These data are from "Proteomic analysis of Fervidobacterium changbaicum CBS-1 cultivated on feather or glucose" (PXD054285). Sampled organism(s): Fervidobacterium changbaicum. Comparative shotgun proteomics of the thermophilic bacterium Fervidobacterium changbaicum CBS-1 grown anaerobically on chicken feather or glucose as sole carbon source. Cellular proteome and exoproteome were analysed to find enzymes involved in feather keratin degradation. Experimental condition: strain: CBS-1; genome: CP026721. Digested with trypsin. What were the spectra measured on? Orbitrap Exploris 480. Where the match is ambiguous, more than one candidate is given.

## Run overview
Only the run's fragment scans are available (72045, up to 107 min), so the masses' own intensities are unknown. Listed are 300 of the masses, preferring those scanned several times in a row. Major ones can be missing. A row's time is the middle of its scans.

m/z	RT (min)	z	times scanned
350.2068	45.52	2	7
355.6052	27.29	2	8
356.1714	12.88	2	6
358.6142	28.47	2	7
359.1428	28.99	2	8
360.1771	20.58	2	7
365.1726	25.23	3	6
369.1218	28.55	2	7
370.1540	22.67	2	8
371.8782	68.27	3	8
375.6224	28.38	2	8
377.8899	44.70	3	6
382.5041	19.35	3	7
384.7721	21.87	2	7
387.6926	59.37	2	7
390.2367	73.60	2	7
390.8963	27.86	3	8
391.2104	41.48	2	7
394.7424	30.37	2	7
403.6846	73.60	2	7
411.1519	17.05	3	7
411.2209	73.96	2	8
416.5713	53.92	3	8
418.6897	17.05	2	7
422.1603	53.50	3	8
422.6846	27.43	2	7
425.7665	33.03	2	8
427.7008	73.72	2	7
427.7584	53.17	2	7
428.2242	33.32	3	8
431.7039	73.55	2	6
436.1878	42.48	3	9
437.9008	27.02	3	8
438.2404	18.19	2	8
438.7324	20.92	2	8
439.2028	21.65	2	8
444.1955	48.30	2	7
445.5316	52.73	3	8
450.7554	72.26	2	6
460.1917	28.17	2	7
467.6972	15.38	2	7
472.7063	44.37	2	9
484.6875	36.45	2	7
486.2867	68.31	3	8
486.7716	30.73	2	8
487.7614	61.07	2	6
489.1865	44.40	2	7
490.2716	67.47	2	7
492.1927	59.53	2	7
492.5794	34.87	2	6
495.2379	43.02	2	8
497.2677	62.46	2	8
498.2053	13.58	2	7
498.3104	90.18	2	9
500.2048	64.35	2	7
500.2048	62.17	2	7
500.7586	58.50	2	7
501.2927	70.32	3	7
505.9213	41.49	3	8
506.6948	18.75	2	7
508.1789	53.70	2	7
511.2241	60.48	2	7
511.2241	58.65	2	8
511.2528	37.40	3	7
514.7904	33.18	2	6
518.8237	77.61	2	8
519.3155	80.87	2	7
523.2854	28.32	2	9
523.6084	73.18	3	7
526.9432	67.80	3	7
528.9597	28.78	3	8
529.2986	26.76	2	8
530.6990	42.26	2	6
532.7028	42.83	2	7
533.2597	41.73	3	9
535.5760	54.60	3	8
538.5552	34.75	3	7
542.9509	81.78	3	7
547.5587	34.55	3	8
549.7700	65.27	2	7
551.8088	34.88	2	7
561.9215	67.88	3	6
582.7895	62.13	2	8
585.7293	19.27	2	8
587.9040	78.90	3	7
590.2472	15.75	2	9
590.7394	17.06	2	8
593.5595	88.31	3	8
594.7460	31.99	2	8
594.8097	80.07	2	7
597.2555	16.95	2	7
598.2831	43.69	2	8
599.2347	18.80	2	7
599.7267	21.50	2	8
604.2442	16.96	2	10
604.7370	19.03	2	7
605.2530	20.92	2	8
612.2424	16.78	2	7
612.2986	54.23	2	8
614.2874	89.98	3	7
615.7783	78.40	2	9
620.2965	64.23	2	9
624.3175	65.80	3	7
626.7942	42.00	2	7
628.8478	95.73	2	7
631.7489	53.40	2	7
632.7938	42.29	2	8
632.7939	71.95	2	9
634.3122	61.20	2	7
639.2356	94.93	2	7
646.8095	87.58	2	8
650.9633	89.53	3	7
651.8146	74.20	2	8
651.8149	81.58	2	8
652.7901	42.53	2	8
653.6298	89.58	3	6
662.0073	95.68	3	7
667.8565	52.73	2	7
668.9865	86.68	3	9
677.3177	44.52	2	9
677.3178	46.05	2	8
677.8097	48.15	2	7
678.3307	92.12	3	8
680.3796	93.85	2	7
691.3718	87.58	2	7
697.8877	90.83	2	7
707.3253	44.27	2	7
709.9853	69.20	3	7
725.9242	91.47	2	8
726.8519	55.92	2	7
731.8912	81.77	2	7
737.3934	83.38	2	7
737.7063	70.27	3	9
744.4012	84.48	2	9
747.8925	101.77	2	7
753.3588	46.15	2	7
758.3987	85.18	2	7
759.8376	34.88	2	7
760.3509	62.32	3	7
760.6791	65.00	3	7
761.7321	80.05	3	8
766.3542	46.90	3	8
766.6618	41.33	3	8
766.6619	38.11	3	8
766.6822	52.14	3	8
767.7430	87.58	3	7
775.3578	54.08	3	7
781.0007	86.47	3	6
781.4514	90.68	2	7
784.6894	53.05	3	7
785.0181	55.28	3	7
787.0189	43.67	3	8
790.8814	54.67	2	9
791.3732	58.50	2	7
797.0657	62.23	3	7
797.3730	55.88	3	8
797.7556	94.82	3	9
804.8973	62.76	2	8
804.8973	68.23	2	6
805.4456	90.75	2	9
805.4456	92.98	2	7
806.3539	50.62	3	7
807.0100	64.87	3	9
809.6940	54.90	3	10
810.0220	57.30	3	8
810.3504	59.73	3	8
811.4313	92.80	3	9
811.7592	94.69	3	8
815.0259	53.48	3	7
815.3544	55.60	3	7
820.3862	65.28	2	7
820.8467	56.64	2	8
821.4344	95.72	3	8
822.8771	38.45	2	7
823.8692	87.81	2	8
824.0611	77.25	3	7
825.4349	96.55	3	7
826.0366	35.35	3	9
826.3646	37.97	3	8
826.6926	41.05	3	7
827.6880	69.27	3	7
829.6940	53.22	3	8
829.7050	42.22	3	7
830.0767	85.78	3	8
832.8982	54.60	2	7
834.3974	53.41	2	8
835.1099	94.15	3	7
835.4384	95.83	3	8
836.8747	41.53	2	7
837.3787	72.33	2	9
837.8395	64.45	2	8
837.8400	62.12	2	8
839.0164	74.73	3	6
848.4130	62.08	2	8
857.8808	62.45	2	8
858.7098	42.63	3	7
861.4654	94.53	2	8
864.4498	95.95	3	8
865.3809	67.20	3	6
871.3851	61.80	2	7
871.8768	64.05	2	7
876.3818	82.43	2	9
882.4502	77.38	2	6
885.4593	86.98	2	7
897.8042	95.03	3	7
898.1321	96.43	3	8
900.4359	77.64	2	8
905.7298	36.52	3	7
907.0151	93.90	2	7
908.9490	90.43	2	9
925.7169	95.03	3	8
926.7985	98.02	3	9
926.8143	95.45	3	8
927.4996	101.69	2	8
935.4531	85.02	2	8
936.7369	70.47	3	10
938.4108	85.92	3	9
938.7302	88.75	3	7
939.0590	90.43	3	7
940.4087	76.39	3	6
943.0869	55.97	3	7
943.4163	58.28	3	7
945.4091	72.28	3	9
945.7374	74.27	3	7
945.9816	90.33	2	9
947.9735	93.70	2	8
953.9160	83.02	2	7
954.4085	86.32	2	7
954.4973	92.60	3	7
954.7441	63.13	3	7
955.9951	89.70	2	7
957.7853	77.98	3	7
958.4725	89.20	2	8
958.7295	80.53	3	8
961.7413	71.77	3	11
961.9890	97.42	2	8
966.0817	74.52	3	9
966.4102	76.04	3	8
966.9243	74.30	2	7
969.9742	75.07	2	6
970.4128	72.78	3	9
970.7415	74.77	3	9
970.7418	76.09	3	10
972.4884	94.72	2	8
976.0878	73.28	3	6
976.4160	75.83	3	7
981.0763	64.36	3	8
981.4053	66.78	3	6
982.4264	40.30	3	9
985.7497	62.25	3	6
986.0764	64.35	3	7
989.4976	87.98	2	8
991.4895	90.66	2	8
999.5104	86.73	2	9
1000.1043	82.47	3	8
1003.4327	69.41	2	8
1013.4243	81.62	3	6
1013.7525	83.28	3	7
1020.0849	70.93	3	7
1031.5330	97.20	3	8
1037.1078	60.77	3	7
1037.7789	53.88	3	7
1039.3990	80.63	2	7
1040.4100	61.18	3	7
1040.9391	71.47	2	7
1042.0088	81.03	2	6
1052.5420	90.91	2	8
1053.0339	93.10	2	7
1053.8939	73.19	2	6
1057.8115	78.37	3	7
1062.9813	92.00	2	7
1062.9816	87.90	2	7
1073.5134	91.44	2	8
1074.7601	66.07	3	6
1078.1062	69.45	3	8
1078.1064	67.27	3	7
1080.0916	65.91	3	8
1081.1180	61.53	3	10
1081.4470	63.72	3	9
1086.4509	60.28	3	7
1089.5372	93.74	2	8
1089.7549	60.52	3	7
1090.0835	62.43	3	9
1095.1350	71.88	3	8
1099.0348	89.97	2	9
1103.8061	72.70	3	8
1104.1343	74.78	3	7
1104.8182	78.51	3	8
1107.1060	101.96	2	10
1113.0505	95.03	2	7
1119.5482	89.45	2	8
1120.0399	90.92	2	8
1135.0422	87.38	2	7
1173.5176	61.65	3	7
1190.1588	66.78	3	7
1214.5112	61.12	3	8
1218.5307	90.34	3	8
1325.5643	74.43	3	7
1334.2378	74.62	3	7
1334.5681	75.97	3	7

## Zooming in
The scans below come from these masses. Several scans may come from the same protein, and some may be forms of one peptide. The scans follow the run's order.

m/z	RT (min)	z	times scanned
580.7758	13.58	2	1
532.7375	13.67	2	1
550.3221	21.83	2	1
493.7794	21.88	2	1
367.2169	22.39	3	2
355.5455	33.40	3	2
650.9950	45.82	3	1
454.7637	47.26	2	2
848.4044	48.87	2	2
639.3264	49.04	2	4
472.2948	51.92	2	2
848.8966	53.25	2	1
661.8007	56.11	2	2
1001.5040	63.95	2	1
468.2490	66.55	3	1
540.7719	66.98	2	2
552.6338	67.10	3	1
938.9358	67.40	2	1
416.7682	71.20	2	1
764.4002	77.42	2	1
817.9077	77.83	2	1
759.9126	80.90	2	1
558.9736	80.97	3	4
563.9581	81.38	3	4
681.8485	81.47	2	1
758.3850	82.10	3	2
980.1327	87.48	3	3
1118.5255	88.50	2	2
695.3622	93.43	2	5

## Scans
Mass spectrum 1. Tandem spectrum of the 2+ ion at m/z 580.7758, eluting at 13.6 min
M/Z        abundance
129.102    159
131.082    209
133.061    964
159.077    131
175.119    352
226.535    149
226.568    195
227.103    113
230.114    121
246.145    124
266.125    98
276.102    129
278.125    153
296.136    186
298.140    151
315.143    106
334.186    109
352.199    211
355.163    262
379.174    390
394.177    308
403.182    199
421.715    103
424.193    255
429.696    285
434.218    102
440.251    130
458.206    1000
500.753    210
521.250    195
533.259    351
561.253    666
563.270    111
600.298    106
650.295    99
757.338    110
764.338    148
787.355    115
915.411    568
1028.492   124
Best candidate: SAHGAHPEAGIN
How sure: 0.99
Protein: Dipeptidase PepV (CBS1_03645, A0ABX5QR39)
Peak identities: 458.206 (b10++), 133.061 (y1), 561.253 (b6), 915.411 (b10), 533.259 (a6), 394.177 (b8++), 429.696 (b9++), 355.163 (internal PEAG), 424.193 (b5), 131.082 (a2), 403.182 (internal HGAH), 296.136 (b3), 278.125 (b3-H2O), 298.140 (internal PEA), 159.077 (b2), 246.145 (y2), 1028.492 (b11), 787.355 (b8), 227.103 (internal PE), 600.298 (y6), 266.125 (internal AHG)

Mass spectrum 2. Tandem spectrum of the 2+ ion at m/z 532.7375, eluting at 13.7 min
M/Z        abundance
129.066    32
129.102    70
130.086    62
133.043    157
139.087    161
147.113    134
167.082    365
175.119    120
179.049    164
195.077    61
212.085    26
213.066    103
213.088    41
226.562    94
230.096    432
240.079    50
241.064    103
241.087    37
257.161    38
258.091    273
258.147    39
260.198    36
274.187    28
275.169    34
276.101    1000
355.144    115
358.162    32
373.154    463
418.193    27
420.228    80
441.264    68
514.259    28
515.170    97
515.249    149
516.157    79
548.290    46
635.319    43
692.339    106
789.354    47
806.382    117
Best candidate: EENGSQC(+57.02)LK
How sure: 0.90
Protein: Dipeptidase PepV (CBS1_03645, A0ABX5QR39)
Peak identities: 133.043 (imm. C(cam)), 147.113 (y1), 806.382 (y7), 692.339 (y6), 420.228 (y3), 129.102 (y1-H2O), 130.086 (y1-NH3), 789.354 (y7-NH3), 548.290 (y4), 635.319 (y5), 260.198 (y2)

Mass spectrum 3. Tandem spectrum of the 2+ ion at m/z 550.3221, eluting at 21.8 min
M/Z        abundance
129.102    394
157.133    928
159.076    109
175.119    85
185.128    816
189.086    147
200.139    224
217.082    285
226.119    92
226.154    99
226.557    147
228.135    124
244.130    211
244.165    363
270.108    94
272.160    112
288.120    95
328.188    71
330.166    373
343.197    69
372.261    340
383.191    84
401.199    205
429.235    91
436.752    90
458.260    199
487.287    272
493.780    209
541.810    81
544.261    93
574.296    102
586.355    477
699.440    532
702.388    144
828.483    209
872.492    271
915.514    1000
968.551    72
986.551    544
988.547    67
Best candidate: IASELVDKPK
How sure: 0.99
Protein: Dipeptidase PepV (CBS1_03645, A0ABX5QR39)
Peak identities: 915.514 (y8), 157.133 (a2), 185.128 (b2), 986.551 (y9), 699.440 (y6), 586.355 (y5), 129.102 (y1-H2O), 330.166 (internal SEL), 244.165 (y2), 372.261 (y3), 217.082 (internal SE), 487.287 (y4), 244.130 (internal DK), 828.483 (y7), 493.780 (y9++), 401.199 (b4), 458.260 (y8++), 189.086 (internal SE-CO), 272.160 (b3), 159.076 (internal AS), 226.154 (y2-H2O), 288.120 (internal ASE), 270.108 (internal ASE-H2O), 429.235 (internal SELV), 383.191 (b4-H2O), 541.810 (precursor-NH3++), 328.188 (internal LVD), 343.197 (internal VDK)

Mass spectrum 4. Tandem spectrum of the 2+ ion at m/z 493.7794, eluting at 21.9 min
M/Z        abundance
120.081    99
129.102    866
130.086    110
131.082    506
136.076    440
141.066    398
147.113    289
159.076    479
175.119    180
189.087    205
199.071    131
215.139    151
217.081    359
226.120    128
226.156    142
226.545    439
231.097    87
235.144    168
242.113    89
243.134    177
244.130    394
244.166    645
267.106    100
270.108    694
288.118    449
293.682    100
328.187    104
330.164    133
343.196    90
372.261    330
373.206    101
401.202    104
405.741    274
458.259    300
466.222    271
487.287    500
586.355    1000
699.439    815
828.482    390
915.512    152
Relative to scan 3, the neutral mass is about 113.09 Da lighter. Shared peaks include scan 3's y2, y3, y4, y5, y6, y7, y8 and y8++. Shifted by that mass: that scan's b3 to 159.076 (b2 here), b4 to 288.118 (b3 here).
Best candidate: ASELVDKPK
How sure: 0.99
Protein: Dipeptidase PepV (CBS1_03645, A0ABX5QR39)
Peak identities: 586.355 (y5), 129.102 (y1-H2O), 699.439 (y6), 270.108 (b3-H2O), 244.166 (y2), 131.082 (a2), 487.287 (y4), 159.076 (b2), 288.118 (b3), 141.066 (b2-H2O), 244.130 (internal DK), 828.482 (y7), 217.081 (internal SE), 372.261 (y3), 458.259 (y8++), 147.113 (y1), 405.741 (y7-H2O++), 189.087 (internal SE-CO), 243.134 (internal EL), 235.144 (y4-H2O++), 915.512 (y8), 215.139 (internal EL-CO), 226.156 (y2-H2O), 330.164 (internal SEL), 199.071 (internal SE-H2O), 130.086 (y1-NH3), 328.187 (internal LVD), 401.202 (b4), 373.206 (a4), 293.682 (y5++), 343.196 (internal VDK)

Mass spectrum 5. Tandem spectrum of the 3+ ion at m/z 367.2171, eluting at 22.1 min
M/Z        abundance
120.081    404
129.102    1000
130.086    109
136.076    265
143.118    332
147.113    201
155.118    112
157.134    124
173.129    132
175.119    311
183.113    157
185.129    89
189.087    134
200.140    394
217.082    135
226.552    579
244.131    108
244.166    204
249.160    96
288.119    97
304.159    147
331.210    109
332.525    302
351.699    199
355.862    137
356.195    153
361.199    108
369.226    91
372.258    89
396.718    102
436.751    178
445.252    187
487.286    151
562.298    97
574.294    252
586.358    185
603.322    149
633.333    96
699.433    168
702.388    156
Same neutral mass as scan 3, at another charge and at about the same time. Recurring here: that scan's b2, y2, y3, y4, y5 and y6.
Best candidate: IASELVDKPK
How sure: 0.99
Protein: Dipeptidase PepV (CBS1_03645, A0ABX5QR39)
Peak identities: 129.102 (y1-H2O), 244.166 (y2), 147.113 (y1), 586.358 (y5), 699.433 (y6), 487.286 (y4), 157.134 (a2), 130.086 (y1-NH3), 185.129 (b2), 372.258 (y3)
Probably co-isolated: NLGLKENGVR/3 at m/z 367.21, with 175.119 (y1), 331.210 (y3), 445.252 (y4), 574.294 (y5), 702.388 (y6)

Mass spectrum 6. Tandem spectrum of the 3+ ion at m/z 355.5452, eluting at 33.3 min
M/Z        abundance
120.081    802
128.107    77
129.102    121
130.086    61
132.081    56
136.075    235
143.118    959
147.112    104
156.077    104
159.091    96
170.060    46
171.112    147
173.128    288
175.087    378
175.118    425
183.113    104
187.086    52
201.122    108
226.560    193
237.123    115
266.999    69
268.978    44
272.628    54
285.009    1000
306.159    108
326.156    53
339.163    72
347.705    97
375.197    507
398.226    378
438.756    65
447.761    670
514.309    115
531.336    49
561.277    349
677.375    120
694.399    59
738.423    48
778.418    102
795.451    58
Best candidate: GIVTYSIRR
How sure: 0.99
Protein: Dipeptidase PepV (CBS1_03645, A0ABX5QR39)
Peak identities: 143.118 (a2), 447.761 (y7++), 175.118 (y1), 398.226 (y6++), 173.128 (internal VT-CO), 136.075 (imm. Y), 171.112 (b2), 677.375 (y5-NH3), 514.309 (y4-NH3), 201.122 (internal VT), 183.113 (internal VT-H2O), 778.418 (y6-NH3), 347.705 (y5++), 438.756 (y7-H2O++), 694.399 (y5), 795.451 (y6), 531.336 (y4)

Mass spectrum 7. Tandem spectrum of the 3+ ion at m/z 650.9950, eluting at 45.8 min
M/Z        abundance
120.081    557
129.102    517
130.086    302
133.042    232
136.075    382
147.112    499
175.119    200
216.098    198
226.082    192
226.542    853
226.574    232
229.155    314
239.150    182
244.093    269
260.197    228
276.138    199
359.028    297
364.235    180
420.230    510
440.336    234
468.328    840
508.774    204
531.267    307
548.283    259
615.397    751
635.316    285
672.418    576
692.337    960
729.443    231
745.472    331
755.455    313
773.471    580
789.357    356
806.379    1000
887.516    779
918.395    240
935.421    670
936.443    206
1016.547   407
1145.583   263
Relative to scan 2, this peptide measures about 886.50 Da heavier. Recurring here: that scan's y1, y2, y3, y4, y5, y6 and y7.
Best candidate: VRVIFGTNEENGSQC(+57.02)LK
How sure: 0.99
Protein: Dipeptidase PepV (CBS1_03645, A0ABX5QR39)
Peak identities: 806.379 (y7), 692.337 (y6), 468.328 (b4), 887.516 (b8), 615.397 (b5), 935.421 (y8), 773.471 (b7), 672.418 (b6), 120.081 (b2-NH3++), 129.102 (y1-H2O), 420.230 (y3), 147.112 (y1), 1016.547 (b9), 789.357 (y7-NH3), 745.472 (a7), 755.455 (b7-H2O), 130.086 (y1-NH3), 635.316 (y5), 244.093 (internal NE), 1145.583 (b10), 548.283 (y4), 918.395 (y8-NH3), 440.336 (a4), 133.042 (imm. C(cam)), 260.197 (y2), 508.774 (b9++), 216.098 (internal TN), 226.082 (internal NE-H2O), 239.150 (b2-NH3)

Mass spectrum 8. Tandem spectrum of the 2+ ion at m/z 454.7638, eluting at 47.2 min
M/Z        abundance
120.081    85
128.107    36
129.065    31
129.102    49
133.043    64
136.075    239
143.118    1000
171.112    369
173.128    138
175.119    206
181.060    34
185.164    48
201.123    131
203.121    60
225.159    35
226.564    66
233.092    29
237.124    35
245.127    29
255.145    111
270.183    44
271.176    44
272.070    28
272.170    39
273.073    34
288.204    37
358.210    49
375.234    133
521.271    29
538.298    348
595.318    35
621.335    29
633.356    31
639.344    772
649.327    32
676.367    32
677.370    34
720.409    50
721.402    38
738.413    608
Compared with scan 6, this peptide measures about 156.10 Da lighter. The peaks in common include that scan's b2 and y1. Moved by the same mass: scan 6's y4 to 375.234 (y3 here), y5 to 538.298 (y4 here), y6 to 639.344 (y5 here).
Best candidate: GIVTYSIR
How sure: 0.99
Protein: Dipeptidase PepV (CBS1_03645, A0ABX5QR39)
Peak identities: 143.118 (a2), 639.344 (y5), 738.413 (y6), 171.112 (b2), 538.298 (y4), 136.075 (imm. Y), 175.119 (y1), 173.128 (internal VT-CO), 375.234 (y3), 201.123 (internal VT), 720.409 (y6-H2O), 358.210 (y3-NH3), 270.183 (b3), 271.176 (y2-NH3), 288.204 (y2), 521.271 (y4-NH3)

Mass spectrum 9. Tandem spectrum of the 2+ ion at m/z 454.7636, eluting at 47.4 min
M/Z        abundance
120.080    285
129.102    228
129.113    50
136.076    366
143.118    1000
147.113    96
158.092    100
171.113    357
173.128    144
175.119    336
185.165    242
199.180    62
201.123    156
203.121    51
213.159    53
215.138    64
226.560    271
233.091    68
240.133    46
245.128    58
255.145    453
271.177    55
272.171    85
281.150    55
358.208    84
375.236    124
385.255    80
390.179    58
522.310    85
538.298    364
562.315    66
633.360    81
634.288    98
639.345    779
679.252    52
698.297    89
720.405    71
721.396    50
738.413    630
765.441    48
Same precursor as scan 8 and at about the same time. Recurring here: that scan's b2, y1, y3, y4, y5 and y6.
Best candidate: GIVTYSIR
How sure: 0.99
Protein: Dipeptidase PepV (CBS1_03645, A0ABX5QR39)
Peak identities: 143.118 (a2), 639.345 (y5), 738.413 (y6), 136.076 (imm. Y), 538.298 (y4), 171.113 (b2), 175.119 (y1), 185.165 (internal IV-CO), 201.123 (internal VT), 173.128 (internal VT-CO), 375.236 (y3), 158.092 (y1-NH3), 358.208 (y3-NH3), 720.405 (y6-H2O), 271.177 (y2-NH3), 213.159 (internal IV), 129.113 (imm. R)

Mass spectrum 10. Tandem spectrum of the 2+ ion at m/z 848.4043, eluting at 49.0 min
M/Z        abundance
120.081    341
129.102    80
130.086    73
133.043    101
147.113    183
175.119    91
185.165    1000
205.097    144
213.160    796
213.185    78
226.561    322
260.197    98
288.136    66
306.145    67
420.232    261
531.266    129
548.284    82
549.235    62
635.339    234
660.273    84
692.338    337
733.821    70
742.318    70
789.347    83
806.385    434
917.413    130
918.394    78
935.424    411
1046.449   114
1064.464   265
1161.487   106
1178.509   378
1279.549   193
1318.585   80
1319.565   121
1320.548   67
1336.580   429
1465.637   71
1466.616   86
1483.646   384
Relative to scan 7, the neutral mass is about 255.17 Da lighter. The peaks in common include scan 7's y1, y2, y3, y4, y6, y7 and y8. Moved by the same mass: scan 7's b4 to 213.160 (b2 here).
Best candidate: VIFGTNEENGSQC(+57.02)LK
How sure: 0.99
Protein: Dipeptidase PepV (CBS1_03645, A0ABX5QR39)
Peak identities: 185.165 (a2), 213.160 (b2), 806.385 (y7), 1336.580 (y12), 935.424 (y8), 1483.646 (y13), 1178.509 (y10), 120.081 (imm. F), 692.338 (y6), 1064.464 (y9), 420.232 (y3), 1279.549 (y11), 147.113 (y1), 205.097 (internal FG), 917.413 (y8-H2O), 1319.565 (y12-NH3), 1046.449 (y9-H2O), 1161.487 (y10-NH3), 133.043 (imm. C(cam)), 260.197 (y2), 1466.616 (y13-NH3), 660.273 (y12-NH3++), 789.347 (y7-NH3), 548.284 (y4), 129.102 (y1-H2O), 918.394 (y8-NH3), 130.086 (y1-NH3), 1465.637 (y13-H2O), 742.318 (y13++), 733.821 (y13-NH3++), 306.145 (internal FGT), 288.136 (internal FGT-H2O)

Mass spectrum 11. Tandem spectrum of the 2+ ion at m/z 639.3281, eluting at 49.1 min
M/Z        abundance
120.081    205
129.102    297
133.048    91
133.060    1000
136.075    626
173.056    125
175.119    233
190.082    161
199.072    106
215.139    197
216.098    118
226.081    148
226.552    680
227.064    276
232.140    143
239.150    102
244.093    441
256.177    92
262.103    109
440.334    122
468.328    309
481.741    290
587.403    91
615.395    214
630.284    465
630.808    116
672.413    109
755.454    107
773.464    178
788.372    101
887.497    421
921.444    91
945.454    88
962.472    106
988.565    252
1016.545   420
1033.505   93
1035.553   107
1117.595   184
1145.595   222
Against scan 7, the neutral mass is about 673.32 Da lighter. Recurring here: that scan's b4, b5, b6, b7, b8, b9 and b10. Shifted by that mass: that scan's y7 to 133.060 (y1 here), y8 to 262.103 (y2 here).
Best candidate: VRVIFGTNEEN
How sure: 0.99
Protein: Dipeptidase PepV (CBS1_03645, A0ABX5QR39)
Peak identities: 133.060 (y1), 244.093 (y2-H2O), 887.497 (b8), 1016.545 (b9), 468.328 (b4), 1145.595 (b10), 615.395 (b5), 120.081 (imm. F), 1117.595 (a10), 773.464 (b7), 440.334 (a4), 216.098 (internal TN), 630.808 (precursor-NH3++), 262.103 (y2), 672.413 (b6), 755.454 (b7-H2O), 239.150 (b2-NH3), 256.177 (b2), 587.403 (a5)

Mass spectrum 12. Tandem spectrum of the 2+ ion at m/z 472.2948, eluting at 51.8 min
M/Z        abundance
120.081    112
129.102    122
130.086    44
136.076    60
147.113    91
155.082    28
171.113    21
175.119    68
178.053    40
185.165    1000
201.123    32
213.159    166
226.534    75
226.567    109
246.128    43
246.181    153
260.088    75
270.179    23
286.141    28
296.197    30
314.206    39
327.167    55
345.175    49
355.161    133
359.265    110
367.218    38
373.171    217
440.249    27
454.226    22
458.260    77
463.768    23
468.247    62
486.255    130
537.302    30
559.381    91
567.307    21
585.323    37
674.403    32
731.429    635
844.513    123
Best candidate: VIGDSIIVK
How sure: 0.99
Protein: Dipeptidase PepV (CBS1_03645, A0ABX5QR39)
Peak identities: 185.165 (a2), 731.429 (y7), 373.171 (internal IGDS), 213.159 (b2), 246.181 (y2), 844.513 (y8), 129.102 (y1-H2O), 359.265 (y3), 559.381 (y5), 147.113 (y1), 260.088 (internal GDS), 130.086 (y1-NH3), 314.206 (internal SII), 585.323 (b6), 674.403 (y6), 201.123 (internal SI), 296.197 (internal SII-H2O), 286.141 (internal IGD), 270.179 (b3), 454.226 (b5-H2O), 171.113 (internal IG), 567.307 (b6-H2O)

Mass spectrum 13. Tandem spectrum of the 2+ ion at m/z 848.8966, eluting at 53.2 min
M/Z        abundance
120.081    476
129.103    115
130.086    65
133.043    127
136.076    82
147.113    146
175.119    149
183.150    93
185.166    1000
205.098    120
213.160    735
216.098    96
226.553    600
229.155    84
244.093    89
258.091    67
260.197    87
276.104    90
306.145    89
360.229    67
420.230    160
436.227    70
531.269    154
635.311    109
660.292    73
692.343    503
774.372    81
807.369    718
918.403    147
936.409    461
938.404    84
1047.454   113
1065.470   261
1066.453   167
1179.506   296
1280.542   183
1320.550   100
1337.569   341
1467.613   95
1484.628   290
Relative to scan 10, the neutral mass is about 0.98 Da heavier. The peaks in common include that scan's b2, y1, y2, y3 and y6. Moved by the same mass: that scan's y7 to 807.369, y8 to 936.409, y10 to 1179.506, y11 to 1280.542, y12 to 1337.569.
Best candidate: VIFGTNEEN(+0.98)GSQC(+57.02)LK
How sure: 0.99
Protein: Dipeptidase PepV (CBS1_03645, A0ABX5QR39)
Peak identities: 185.166 (a2), 213.160 (b2), 807.369 (y7), 692.343 (y6), 120.081 (imm. F), 936.409 (y8), 1337.569 (y12), 1179.506 (y10), 1484.628 (y13), 1280.542 (y11), 420.230 (y3), 531.269 (y4-NH3), 918.403 (y8-H2O), 147.113 (y1), 133.043 (imm. C(cam)), 205.098 (internal FG), 129.103 (y1-H2O), 1047.454 (y9-H2O), 635.311 (y5), 1320.550 (y12-NH3), 216.098 (internal TN), 1467.613 (y13-NH3), 306.145 (internal FGT), 244.093 (internal NE), 260.197 (y2), 360.229 (b3), 130.086 (y1-NH3)

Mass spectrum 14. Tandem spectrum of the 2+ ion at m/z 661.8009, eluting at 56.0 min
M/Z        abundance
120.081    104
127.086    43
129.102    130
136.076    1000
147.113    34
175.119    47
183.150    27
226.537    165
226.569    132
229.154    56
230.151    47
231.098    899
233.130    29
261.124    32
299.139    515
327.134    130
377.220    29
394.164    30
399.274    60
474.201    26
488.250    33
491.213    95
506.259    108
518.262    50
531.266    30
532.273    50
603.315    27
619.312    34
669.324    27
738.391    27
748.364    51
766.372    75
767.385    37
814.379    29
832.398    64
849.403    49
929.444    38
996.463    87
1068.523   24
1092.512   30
Best candidate: YYFTKEPYPD
How sure: 0.99
Protein: Dipeptidase PepV (CBS1_03645, A0ABX5QR39)
Peak identities: 136.076 (imm. Y), 231.098 (y2), 299.139 (a2), 327.134 (b2), 506.259 (internal FTKE), 120.081 (imm. F), 491.213 (y4), 996.463 (y8), 832.398 (b6), 748.364 (y6), 518.262 (internal KEPY), 849.403 (y7), 230.151 (internal TK), 929.444 (b7), 261.124 (internal PY), 1092.512 (b8), 394.164 (y3), 814.379 (b6-H2O), 233.130 (internal PY-CO), 377.220 (internal FTK), 474.201 (b3)

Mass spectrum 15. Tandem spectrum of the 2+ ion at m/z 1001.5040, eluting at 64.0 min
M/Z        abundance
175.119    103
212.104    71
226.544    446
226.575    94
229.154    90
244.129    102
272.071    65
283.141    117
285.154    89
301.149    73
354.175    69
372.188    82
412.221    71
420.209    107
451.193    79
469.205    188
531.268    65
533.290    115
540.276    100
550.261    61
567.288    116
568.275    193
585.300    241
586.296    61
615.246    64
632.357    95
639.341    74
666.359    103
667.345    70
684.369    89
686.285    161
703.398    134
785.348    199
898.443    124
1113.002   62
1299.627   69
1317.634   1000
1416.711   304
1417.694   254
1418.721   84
Best candidate: AGTAANVVPEEC(+57.02)VAVIGTDK as its M+1 isotope
How sure: 0.90
Protein: Dipeptidase PepV (CBS1_03645, A0ABX5QR39)
Peak identities: 1317.634 (y12), 1416.711 (y13), 585.300 (b7), 568.275 (b7-NH3), 469.205 (b6-NH3), 686.285 (internal PEEC(+57.02)VA), 703.398 (y7), 283.141 (b4-H2O), 567.288 (b7-H2O), 533.290 (y5), 420.209 (y4), 666.359 (b8-H2O), 244.129 (y2-H2O), 632.357 (y6), 285.154 (internal ANV), 684.369 (b8), 372.188 (b5), 301.149 (b4), 212.104 (b3-H2O), 667.345 (b8-NH3), 1299.627 (y12-H2O), 354.175 (b5-H2O), 615.246 (internal PEEC(+57.02)V)

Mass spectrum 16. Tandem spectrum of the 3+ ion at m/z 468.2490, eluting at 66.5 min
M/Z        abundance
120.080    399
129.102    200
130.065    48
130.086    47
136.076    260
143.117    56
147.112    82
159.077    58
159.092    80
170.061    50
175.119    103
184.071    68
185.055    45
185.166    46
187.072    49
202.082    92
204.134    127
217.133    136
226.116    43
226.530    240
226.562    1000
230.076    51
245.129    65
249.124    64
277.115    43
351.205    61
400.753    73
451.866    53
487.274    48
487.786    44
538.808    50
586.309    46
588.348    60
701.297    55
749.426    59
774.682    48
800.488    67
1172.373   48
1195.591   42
Best candidate: NDPFELVIRDGK
How sure: 0.95
Protein: Dipeptidase PepV (CBS1_03645, A0ABX5QR39)
Peak identities: 120.080 (imm. F), 129.102 (y1-H2O), 204.134 (y2), 202.082 (a2), 147.112 (y1), 400.753 (y7++), 588.348 (y5), 230.076 (b2), 538.808 (y9++), 130.086 (y1-NH3)

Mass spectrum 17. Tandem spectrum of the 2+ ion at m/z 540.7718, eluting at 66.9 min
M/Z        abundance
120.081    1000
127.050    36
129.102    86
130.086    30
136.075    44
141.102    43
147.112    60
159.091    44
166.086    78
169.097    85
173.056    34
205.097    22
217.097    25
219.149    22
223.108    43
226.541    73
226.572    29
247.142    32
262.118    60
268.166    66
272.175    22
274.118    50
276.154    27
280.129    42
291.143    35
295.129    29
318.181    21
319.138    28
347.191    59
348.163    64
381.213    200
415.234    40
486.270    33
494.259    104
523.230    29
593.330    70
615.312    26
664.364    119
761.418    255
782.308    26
Best candidate: GDFPAVFAEK
How sure: 0.99
Protein: Dipeptidase PepV (CBS1_03645, A0ABX5QR39)
Peak identities: 120.081 (imm. F), 761.418 (y7), 381.213 (y7++), 664.364 (y6), 494.259 (y4), 129.102 (y1-H2O), 169.097 (internal PA), 593.330 (y5), 268.166 (internal PAV), 147.112 (y1), 347.191 (y3), 141.102 (internal PA-CO), 415.234 (internal FPAV), 173.056 (b2), 486.270 (internal PAVFA), 247.142 (internal VF), 130.086 (y1-NH3), 276.154 (y2), 615.312 (internal PAVFAE), 219.149 (internal VF-CO), 318.181 (internal AVF)

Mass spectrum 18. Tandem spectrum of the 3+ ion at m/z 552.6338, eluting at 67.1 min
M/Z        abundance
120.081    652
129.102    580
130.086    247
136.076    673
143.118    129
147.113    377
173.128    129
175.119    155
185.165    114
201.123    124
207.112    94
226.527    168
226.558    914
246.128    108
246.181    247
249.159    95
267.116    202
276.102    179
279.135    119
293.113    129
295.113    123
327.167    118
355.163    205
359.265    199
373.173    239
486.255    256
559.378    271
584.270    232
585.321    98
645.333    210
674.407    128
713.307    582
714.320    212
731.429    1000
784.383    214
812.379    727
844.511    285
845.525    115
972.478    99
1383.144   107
Compared with scan 12, this peptide measures about 712.30 Da heavier. Recurring here: scan 12's y1, y2, y3, y5, y6, y7 and y8.
Best candidate: KYEYEVIGDSIIVK
How sure: 0.99
Protein: Dipeptidase PepV (CBS1_03645, A0ABX5QR39)
Peak identities: 731.429 (y7), 812.379 (b6), 136.076 (imm. Y), 713.307 (b5), 129.102 (y1-H2O), 147.113 (y1), 844.511 (y8), 559.378 (y5), 130.086 (y1-NH3), 246.181 (y2), 373.173 (internal IGDS), 584.270 (b4), 784.383 (a6), 359.265 (y3), 293.113 (internal YE), 173.128 (internal SI-CO), 674.407 (y6), 201.123 (internal SI)

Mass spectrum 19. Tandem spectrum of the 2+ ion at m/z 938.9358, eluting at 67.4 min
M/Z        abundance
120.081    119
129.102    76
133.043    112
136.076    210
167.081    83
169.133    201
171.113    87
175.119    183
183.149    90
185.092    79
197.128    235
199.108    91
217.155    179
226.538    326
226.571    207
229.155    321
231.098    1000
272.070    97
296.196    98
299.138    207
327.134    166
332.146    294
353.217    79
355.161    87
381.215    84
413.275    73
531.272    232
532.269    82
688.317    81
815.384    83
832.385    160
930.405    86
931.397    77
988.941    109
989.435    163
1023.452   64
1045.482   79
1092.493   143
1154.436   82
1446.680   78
Against scan 14, the neutral mass is about 554.27 Da heavier. The peaks in common include scan 14's b2, b6, b8 and y2. Moved by the same mass: that scan's y4 to 1045.482 (y10 here).
Best candidate: YYFTKEPYPDAAVTPD
How sure: 0.90
Protein: Dipeptidase PepV (CBS1_03645, A0ABX5QR39)
Peak identities: 231.098 (y2), 332.146 (y3), 136.076 (imm. Y), 299.138 (a2), 327.134 (b2), 832.385 (b6), 1092.493 (b8), 120.081 (imm. F), 199.108 (internal TP), 171.113 (internal AV), 355.161 (internal PDAA), 815.384 (b14-NH3++), 688.317 (y7), 1045.482 (y10), 1446.680 (b12)

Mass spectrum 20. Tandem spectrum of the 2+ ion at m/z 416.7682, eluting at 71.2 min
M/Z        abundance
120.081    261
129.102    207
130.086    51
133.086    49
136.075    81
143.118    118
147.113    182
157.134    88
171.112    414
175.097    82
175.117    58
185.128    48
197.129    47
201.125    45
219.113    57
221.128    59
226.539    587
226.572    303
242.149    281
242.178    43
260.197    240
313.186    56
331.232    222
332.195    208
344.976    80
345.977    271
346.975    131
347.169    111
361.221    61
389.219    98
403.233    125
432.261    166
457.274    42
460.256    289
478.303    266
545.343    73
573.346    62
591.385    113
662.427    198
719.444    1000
Best candidate: IGALFALK
How sure: 0.99
Protein: Dipeptidase PepV (CBS1_03645, A0ABX5QR39)
Peak identities: 719.444 (y7), 171.112 (b2), 242.149 (b3), 478.303 (y4), 120.081 (imm. F), 260.197 (y2), 331.232 (y3), 332.195 (internal ALF), 129.102 (y1-H2O), 662.427 (y6), 147.113 (y1), 403.233 (internal ALFA), 143.118 (a2), 591.385 (y5), 389.219 (internal GALF), 157.134 (internal AL-CO), 219.113 (internal FA), 130.086 (y1-NH3), 185.128 (internal AL)

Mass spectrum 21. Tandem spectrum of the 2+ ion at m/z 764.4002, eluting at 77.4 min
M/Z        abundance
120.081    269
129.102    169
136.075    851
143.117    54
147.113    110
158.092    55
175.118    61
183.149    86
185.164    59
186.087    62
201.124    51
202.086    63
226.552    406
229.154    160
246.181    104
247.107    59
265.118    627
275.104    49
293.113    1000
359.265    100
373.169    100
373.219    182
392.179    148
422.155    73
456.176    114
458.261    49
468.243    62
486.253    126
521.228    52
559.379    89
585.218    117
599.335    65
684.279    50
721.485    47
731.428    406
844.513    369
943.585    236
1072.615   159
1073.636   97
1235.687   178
Compared with scan 18, this peptide measures about 128.09 Da lighter. Recurring here: scan 18's y1, y2, y3, y5, y7 and y8. Shifted by that mass: scan 18's b4 to 456.176 (b3 here), b5 to 585.218 (b4 here).
Best candidate: YEYEVIGDSIIVK
How sure: 0.99
Protein: Dipeptidase PepV (CBS1_03645, A0ABX5QR39)
Peak identities: 293.113 (b2), 136.075 (imm. Y), 265.118 (a2), 731.428 (y7), 844.513 (y8), 943.585 (y9), 1235.687 (y11), 129.102 (y1-H2O), 229.154 (y2-NH3), 1072.615 (y10), 392.179 (internal YEV), 585.218 (b4), 456.176 (b3), 147.113 (y1), 246.181 (y2), 359.265 (y3), 373.169 (internal IGDS), 559.379 (y5), 422.155 (internal EYE), 521.228 (internal EYEV), 201.124 (internal SI), 275.104 (b2-H2O)

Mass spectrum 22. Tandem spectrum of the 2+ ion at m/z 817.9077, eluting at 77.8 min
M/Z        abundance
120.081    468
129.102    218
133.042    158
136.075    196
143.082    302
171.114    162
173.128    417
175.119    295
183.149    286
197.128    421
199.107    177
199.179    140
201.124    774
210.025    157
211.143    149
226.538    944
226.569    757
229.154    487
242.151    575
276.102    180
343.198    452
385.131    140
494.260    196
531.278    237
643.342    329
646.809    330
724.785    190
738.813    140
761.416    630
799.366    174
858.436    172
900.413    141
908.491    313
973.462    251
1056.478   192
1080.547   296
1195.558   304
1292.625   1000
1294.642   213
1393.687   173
Best candidate: AAVTPDGDFPAVFAEK
How sure: 0.99
Protein: Dipeptidase PepV (CBS1_03645, A0ABX5QR39)
Peak identities: 1292.625 (y12), 761.416 (y7), 242.151 (b3), 120.081 (imm. F), 343.198 (b4), 646.809 (y12++), 908.491 (y8), 1195.558 (y11), 143.082 (b2), 1080.547 (y10), 129.102 (y1-H2O), 494.260 (y4), 1393.687 (y13)

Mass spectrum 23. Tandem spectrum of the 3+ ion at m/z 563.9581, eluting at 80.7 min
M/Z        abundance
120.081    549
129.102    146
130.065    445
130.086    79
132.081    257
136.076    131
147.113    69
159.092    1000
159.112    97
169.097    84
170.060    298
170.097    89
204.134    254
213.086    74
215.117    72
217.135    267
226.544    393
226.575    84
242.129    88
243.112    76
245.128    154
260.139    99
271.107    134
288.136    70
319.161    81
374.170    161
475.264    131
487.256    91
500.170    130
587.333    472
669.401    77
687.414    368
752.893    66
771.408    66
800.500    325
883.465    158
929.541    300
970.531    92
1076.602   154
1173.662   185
Best candidate: WTNDPFELVIRDGK
How sure: 0.99
Protein: Dipeptidase PepV (CBS1_03645, A0ABX5QR39)
Peak identities: 159.092 (imm. W), 120.081 (imm. F), 587.333 (y10++), 687.414 (y6), 800.500 (y7), 929.541 (y8), 217.135 (internal PF-CO), 204.134 (y2), 1173.662 (y10), 374.170 (internal PFE), 245.128 (internal PF), 1076.602 (y9), 129.102 (y1-H2O), 475.264 (y4), 260.139 (a2), 487.256 (internal PFEL), 319.161 (y3), 130.086 (y1-NH3), 669.401 (y6-H2O), 213.086 (internal DP), 288.136 (b2), 147.113 (y1)

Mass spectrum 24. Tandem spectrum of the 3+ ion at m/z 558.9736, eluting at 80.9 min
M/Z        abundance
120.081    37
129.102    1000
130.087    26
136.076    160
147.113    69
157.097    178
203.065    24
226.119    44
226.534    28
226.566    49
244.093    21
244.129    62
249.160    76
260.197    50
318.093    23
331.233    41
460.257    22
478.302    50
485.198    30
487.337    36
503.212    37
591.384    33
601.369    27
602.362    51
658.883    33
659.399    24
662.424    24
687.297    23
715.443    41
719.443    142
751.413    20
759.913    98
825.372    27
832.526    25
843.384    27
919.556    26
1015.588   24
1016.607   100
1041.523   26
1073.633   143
Against scan 20, this peptide measures about 842.38 Da heavier. The peaks in common include that scan's y1, y2, y3, y4, y5, y6 and y7.
Best candidate: GVSDDKGPSIGALFALK
How sure: 0.99
Protein: Dipeptidase PepV (CBS1_03645, A0ABX5QR39)
Peak identities: 129.102 (a2), 157.097 (b2), 1073.633 (y11), 719.443 (y7), 1016.607 (y10), 759.913 (y15++), 147.113 (y1), 244.129 (b3), 260.197 (y2), 478.302 (y4), 226.119 (b3-H2O), 331.233 (y3), 120.081 (imm. F), 591.384 (y5), 658.883 (y13++), 843.384 (b9), 825.372 (b9-H2O), 601.369 (y12++), 130.087 (y1-NH3), 919.556 (y9), 832.526 (y8), 203.065 (internal SD), 662.424 (y6), 318.093 (internal SDD)

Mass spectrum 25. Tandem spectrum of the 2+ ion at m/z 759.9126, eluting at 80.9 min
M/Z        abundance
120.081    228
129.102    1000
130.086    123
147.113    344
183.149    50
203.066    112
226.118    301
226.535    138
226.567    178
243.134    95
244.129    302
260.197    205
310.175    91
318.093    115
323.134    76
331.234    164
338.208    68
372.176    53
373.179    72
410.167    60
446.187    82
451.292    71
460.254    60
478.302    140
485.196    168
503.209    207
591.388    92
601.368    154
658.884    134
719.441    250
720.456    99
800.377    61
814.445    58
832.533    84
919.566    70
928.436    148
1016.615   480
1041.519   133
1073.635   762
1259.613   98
Against scan 24, the neutral mass is about 156.09 Da lighter. Recurring here: that scan's y5, y7, y8, y9, y10, y11, y12++ and y13++.
Best candidate: SDDKGPSIGALFALK
How sure: 0.99
Protein: Dipeptidase PepV (CBS1_03645, A0ABX5QR39)
Peak identities: 129.102 (y1-H2O), 1073.635 (y11), 1016.615 (y10), 147.113 (y1), 244.129 (internal DK), 719.441 (y7), 120.081 (imm. F), 503.209 (b5), 260.197 (y2), 485.196 (b5-H2O), 331.234 (y3), 601.368 (y12++), 928.436 (b10), 478.302 (y4), 658.884 (y13++), 1041.519 (b11), 130.086 (y1-NH3), 318.093 (b3), 203.066 (b2), 591.388 (y5), 832.533 (y8), 446.187 (b4), 919.566 (y9), 800.377 (b8)

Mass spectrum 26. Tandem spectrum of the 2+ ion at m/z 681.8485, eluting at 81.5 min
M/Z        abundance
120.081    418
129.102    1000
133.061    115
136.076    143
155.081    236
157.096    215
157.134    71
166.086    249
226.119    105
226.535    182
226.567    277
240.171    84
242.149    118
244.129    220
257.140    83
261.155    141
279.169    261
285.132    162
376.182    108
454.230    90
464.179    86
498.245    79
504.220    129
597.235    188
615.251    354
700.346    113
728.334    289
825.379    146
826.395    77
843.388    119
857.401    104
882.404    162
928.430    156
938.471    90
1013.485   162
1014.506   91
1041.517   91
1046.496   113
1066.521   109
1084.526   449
Compared with scan 24, the neutral mass is about 312.22 Da lighter. The peaks in common include that scan's b2, b3 and b9. Moved by the same mass: scan 24's y4 to 166.086 (y1 here), y5 to 279.169 (y2 here).
Best candidate: GVSDDKGPSIGALF
How sure: 0.90
Protein: Dipeptidase PepV (CBS1_03645, A0ABX5QR39)
Peak identities: 129.102 (a2), 1084.526 (b12), 120.081 (imm. F), 279.169 (y2), 166.086 (y1), 155.081 (internal GP), 244.129 (b3), 157.096 (b2), 1013.485 (b11), 825.379 (b9-H2O), 843.388 (b9), 242.149 (internal IGA), 1066.521 (b12-H2O), 226.119 (b3-H2O), 498.245 (b11-H2O++)

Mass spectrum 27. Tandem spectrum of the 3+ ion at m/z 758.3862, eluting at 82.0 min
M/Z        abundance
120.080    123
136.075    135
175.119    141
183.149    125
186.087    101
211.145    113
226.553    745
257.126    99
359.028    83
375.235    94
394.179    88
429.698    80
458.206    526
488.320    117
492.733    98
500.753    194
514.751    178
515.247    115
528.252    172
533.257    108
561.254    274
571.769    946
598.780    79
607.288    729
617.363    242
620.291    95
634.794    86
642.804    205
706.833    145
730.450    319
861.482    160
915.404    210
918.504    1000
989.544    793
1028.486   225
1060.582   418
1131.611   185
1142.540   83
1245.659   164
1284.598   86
Best candidate: SAHGAHPEAGINAAAGMLELLSR
How sure: 0.50
Also possible: SAHGAHPEAGINAAAGMLEILSR 0.50
Protein: Dipeptidase PepV (CBS1_03645, A0ABX5QR39)
Peak identities (top candidate): 918.504 (y8), 571.769 (b12++), 989.544 (y9), 607.288 (b13++), 458.206 (b10++), 1060.582 (y10), 730.450 (y6), 561.254 (b6), 617.363 (y5), 1028.486 (b11), 915.404 (b10), 642.804 (b14++), 1131.611 (y11), 514.751 (b11++), 1245.659 (y12), 861.482 (y7), 706.833 (b16++), 175.119 (y1), 488.320 (y4), 533.257 (a6), 186.087 (internal NA), 257.126 (internal NAA), 375.235 (y3), 394.179 (b8++), 1284.598 (b14), 1142.540 (b12), 429.698 (b9++), 598.780 (b13-NH3++)

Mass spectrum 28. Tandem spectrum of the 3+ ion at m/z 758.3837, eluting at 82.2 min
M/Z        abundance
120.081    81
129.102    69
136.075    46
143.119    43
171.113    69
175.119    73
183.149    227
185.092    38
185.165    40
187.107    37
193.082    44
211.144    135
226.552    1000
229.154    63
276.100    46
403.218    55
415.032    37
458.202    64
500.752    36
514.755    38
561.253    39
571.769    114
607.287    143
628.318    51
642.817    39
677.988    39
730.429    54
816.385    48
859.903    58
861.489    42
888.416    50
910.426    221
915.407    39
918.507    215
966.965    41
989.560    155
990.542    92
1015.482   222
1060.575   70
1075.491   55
Best candidate: SAHGAHPEAGINAAAGMLELLSR
How sure: 0.45
Also possible: SAHGAHPEAGINAAAGMLEILSR 0.45
Protein: Dipeptidase PepV (CBS1_03645, A0ABX5QR39)
Peak identities (top candidate): 918.507 (y8), 989.560 (y9), 607.287 (b13++), 571.769 (b12++), 175.119 (y1), 1060.575 (y10), 458.202 (b10++), 861.489 (y7), 915.407 (b10), 642.817 (b14++), 561.253 (b6), 514.755 (b11++)

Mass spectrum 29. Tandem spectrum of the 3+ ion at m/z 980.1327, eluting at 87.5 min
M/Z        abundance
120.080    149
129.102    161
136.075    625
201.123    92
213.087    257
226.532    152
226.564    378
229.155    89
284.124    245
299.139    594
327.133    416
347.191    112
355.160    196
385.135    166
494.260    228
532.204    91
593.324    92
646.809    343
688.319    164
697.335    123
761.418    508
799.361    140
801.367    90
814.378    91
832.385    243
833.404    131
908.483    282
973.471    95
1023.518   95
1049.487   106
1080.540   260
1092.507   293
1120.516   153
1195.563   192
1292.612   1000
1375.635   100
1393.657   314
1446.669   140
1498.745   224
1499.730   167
Against scan 19, this peptide measures about 1061.52 Da heavier. The peaks in common include that scan's b2, b6, b8 and b12. Shifted by that mass: that scan's y2 to 1292.612 (y12 here), y3 to 1393.657 (y13 here).
Best candidate: YYFTKEPYPDAAVTPDGDFPAVFAEK
How sure: 0.99
Protein: Dipeptidase PepV (CBS1_03645, A0ABX5QR39)
Peak identities: 1292.612 (y12), 136.075 (imm. Y), 299.139 (a2), 761.418 (y7), 327.133 (b2), 646.809 (y12++), 1393.657 (y13), 1092.507 (b8), 908.483 (y8), 1080.540 (y10), 213.087 (internal PD), 284.124 (internal PDA), 832.385 (b6), 494.260 (y4), 355.160 (internal PDAA), 1195.563 (y11), 385.135 (internal PDGD), 688.319 (b11++), 129.102 (y1-H2O), 120.080 (imm. F), 1446.669 (b12), 697.335 (y13++), 347.191 (y3), 1375.635 (b11), 1023.518 (y9), 201.123 (internal VT), 593.324 (y5), 532.204 (internal PDGDF), 814.378 (b6-H2O)

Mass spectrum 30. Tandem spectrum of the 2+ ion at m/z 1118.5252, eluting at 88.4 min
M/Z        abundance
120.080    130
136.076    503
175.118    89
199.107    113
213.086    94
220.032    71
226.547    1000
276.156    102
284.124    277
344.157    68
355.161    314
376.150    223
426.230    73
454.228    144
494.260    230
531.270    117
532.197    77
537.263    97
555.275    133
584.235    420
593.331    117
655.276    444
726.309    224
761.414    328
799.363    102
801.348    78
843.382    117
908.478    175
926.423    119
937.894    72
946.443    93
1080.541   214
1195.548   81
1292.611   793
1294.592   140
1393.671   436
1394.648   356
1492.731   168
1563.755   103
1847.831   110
Relative to scan 22, this peptide measures about 601.23 Da heavier. Shared peaks include that scan's y4, y7, y8, y10, y11, y12 and y13. Moved by the same mass: that scan's b3 to 843.382 (b8 here).
Best candidate: EPYPDAAVTPDGDFPAVFAEK
How sure: 0.99
Protein: Dipeptidase PepV (CBS1_03645, A0ABX5QR39)
Peak identities: 1292.611 (y12), 136.076 (imm. Y), 655.276 (b6-H2O), 1393.671 (y13), 584.235 (b5-H2O), 761.414 (y7), 355.161 (internal PDAA), 284.124 (internal PDA), 494.260 (y4), 726.309 (b7-H2O), 376.150 (internal YPD), 1080.541 (y10), 908.478 (y8), 1492.731 (y14), 454.228 (internal PDAAV), 555.275 (internal PDAAVT), 120.080 (imm. F), 926.423 (b9-H2O), 593.331 (y5), 843.382 (b8), 199.107 (a2), 1563.755 (y15), 276.156 (y2), 213.086 (internal PD), 1195.548 (y11)

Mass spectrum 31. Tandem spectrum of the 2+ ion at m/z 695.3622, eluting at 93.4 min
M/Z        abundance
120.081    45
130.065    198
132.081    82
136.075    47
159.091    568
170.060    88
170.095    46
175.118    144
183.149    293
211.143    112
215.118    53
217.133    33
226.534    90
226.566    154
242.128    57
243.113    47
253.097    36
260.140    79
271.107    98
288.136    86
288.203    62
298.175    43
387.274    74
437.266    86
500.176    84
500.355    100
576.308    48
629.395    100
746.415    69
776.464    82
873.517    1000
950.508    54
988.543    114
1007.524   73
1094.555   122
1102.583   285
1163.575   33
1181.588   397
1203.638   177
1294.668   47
Compared with scan 23, the neutral mass is about 300.14 Da lighter. Shared peaks include scan 23's b2. Shifted by that mass: scan 23's y4 to 175.118 (y1 here), y6 to 387.274 (y3 here), y7 to 500.355 (y4 here), y8 to 629.395 (y5 here), y9 to 776.464 (y6 here).
Best candidate: WTNDPFELVIR
How sure: 0.99
Protein: Dipeptidase PepV (CBS1_03645, A0ABX5QR39)
Peak identities: 873.517 (y7), 159.091 (imm. W), 1102.583 (y9), 1203.638 (y10), 175.118 (y1), 988.543 (y8), 500.355 (y4), 629.395 (y5), 288.136 (b2), 437.266 (y7++), 500.176 (b4-NH3), 776.464 (y6), 260.140 (a2), 387.274 (y3), 288.203 (y2), 120.081 (imm. F)

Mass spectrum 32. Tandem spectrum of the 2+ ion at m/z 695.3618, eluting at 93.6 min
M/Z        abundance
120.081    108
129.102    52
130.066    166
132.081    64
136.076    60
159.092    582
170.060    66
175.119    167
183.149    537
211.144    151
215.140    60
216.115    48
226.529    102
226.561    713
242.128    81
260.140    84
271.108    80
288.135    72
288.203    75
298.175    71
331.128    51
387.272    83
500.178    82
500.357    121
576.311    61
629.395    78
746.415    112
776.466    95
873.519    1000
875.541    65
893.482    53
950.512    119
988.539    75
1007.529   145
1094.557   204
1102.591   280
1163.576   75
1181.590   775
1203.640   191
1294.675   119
The same precursor as scan 31 and at about the same time. Shared peaks include scan 31's y3, y4, y5, y6, y7, y8, y9 and y10.
Best candidate: WTNDPFELVIR
How sure: 0.99
Protein: Dipeptidase PepV (CBS1_03645, A0ABX5QR39)
Peak identities: 873.519 (y7), 159.092 (imm. W), 1102.591 (y9), 1203.640 (y10), 175.119 (y1), 500.357 (y4), 120.081 (imm. F), 776.466 (y6), 260.140 (a2), 387.272 (y3), 500.178 (b4-NH3), 629.395 (y5), 288.203 (y2), 988.539 (y8), 288.135 (b2), 331.128 (internal TND)

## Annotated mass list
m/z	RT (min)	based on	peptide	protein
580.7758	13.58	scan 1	SAHGAHPEAGIN	Dipeptidase PepV (A0ABX5QR39)
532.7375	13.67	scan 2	EENGSQC(+57.02)LK	Dipeptidase PepV (A0ABX5QR39)
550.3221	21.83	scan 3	IASELVDKPK	Dipeptidase PepV (A0ABX5QR39)
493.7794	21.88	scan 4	ASELVDKPK	Dipeptidase PepV (A0ABX5QR39)
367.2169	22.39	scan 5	IASELVDKPK	Dipeptidase PepV (A0ABX5QR39)
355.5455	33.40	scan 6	GIVTYSIRR	Dipeptidase PepV (A0ABX5QR39)
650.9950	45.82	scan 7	VRVIFGTNEENGSQC(+57.02)LK	Dipeptidase PepV (A0ABX5QR39)
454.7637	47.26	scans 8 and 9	GIVTYSIR	Dipeptidase PepV (A0ABX5QR39)
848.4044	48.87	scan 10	VIFGTNEENGSQC(+57.02)LK	Dipeptidase PepV (A0ABX5QR39)
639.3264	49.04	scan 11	VRVIFGTNEEN	Dipeptidase PepV (A0ABX5QR39)
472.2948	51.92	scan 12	VIGDSIIVK	Dipeptidase PepV (A0ABX5QR39)
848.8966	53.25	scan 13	VIFGTNEEN(+0.98)GSQC(+57.02)LK	Dipeptidase PepV (A0ABX5QR39)
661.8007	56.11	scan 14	YYFTKEPYPD	Dipeptidase PepV (A0ABX5QR39)
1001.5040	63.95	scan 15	AGTAANVVPEEC(+57.02)VAVIGTDK as its M+1 isotope	Dipeptidase PepV (A0ABX5QR39)
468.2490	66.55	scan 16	NDPFELVIRDGK	Dipeptidase PepV (A0ABX5QR39)
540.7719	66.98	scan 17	GDFPAVFAEK	Dipeptidase PepV (A0ABX5QR39)
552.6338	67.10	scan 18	KYEYEVIGDSIIVK	Dipeptidase PepV (A0ABX5QR39)
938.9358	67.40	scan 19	YYFTKEPYPDAAVTPD	Dipeptidase PepV (A0ABX5QR39)
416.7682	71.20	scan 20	IGALFALK	Dipeptidase PepV (A0ABX5QR39)
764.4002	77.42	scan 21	YEYEVIGDSIIVK	Dipeptidase PepV (A0ABX5QR39)
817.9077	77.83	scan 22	AAVTPDGDFPAVFAEK	Dipeptidase PepV (A0ABX5QR39)
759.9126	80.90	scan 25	SDDKGPSIGALFALK	Dipeptidase PepV (A0ABX5QR39)
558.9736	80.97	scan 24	GVSDDKGPSIGALFALK	Dipeptidase PepV (A0ABX5QR39)
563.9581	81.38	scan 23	WTNDPFELVIRDGK	Dipeptidase PepV (A0ABX5QR39)
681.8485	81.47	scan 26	GVSDDKGPSIGALF	Dipeptidase PepV (A0ABX5QR39)
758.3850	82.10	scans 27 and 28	SAHGAHPEAGINAAAGMLELLSR (I or L uncertain)	Dipeptidase PepV (A0ABX5QR39)
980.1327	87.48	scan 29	YYFTKEPYPDAAVTPDGDFPAVFAEK	Dipeptidase PepV (A0ABX5QR39)
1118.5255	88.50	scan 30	EPYPDAAVTPDGDFPAVFAEK	Dipeptidase PepV (A0ABX5QR39)
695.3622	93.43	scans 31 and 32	WTNDPFELVIR	Dipeptidase PepV (A0ABX5QR39)

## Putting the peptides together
- Scans 1, 2, 3, 4, 5, 6, 7, 8, 9, 10, 11, 12, 13, 14, 15, 16, 17, 18, 19, 20, 21, 22, 23, 24, 25, 26, 27, 28, 29, 30, 31 and 32: 27 peptides of Dipeptidase PepV (CBS1_03645, A0ABX5QR39). These scans cover residues 100-113, 118-144, 147-198, 213-232, 248-261 and 266-288 of its 463 residues.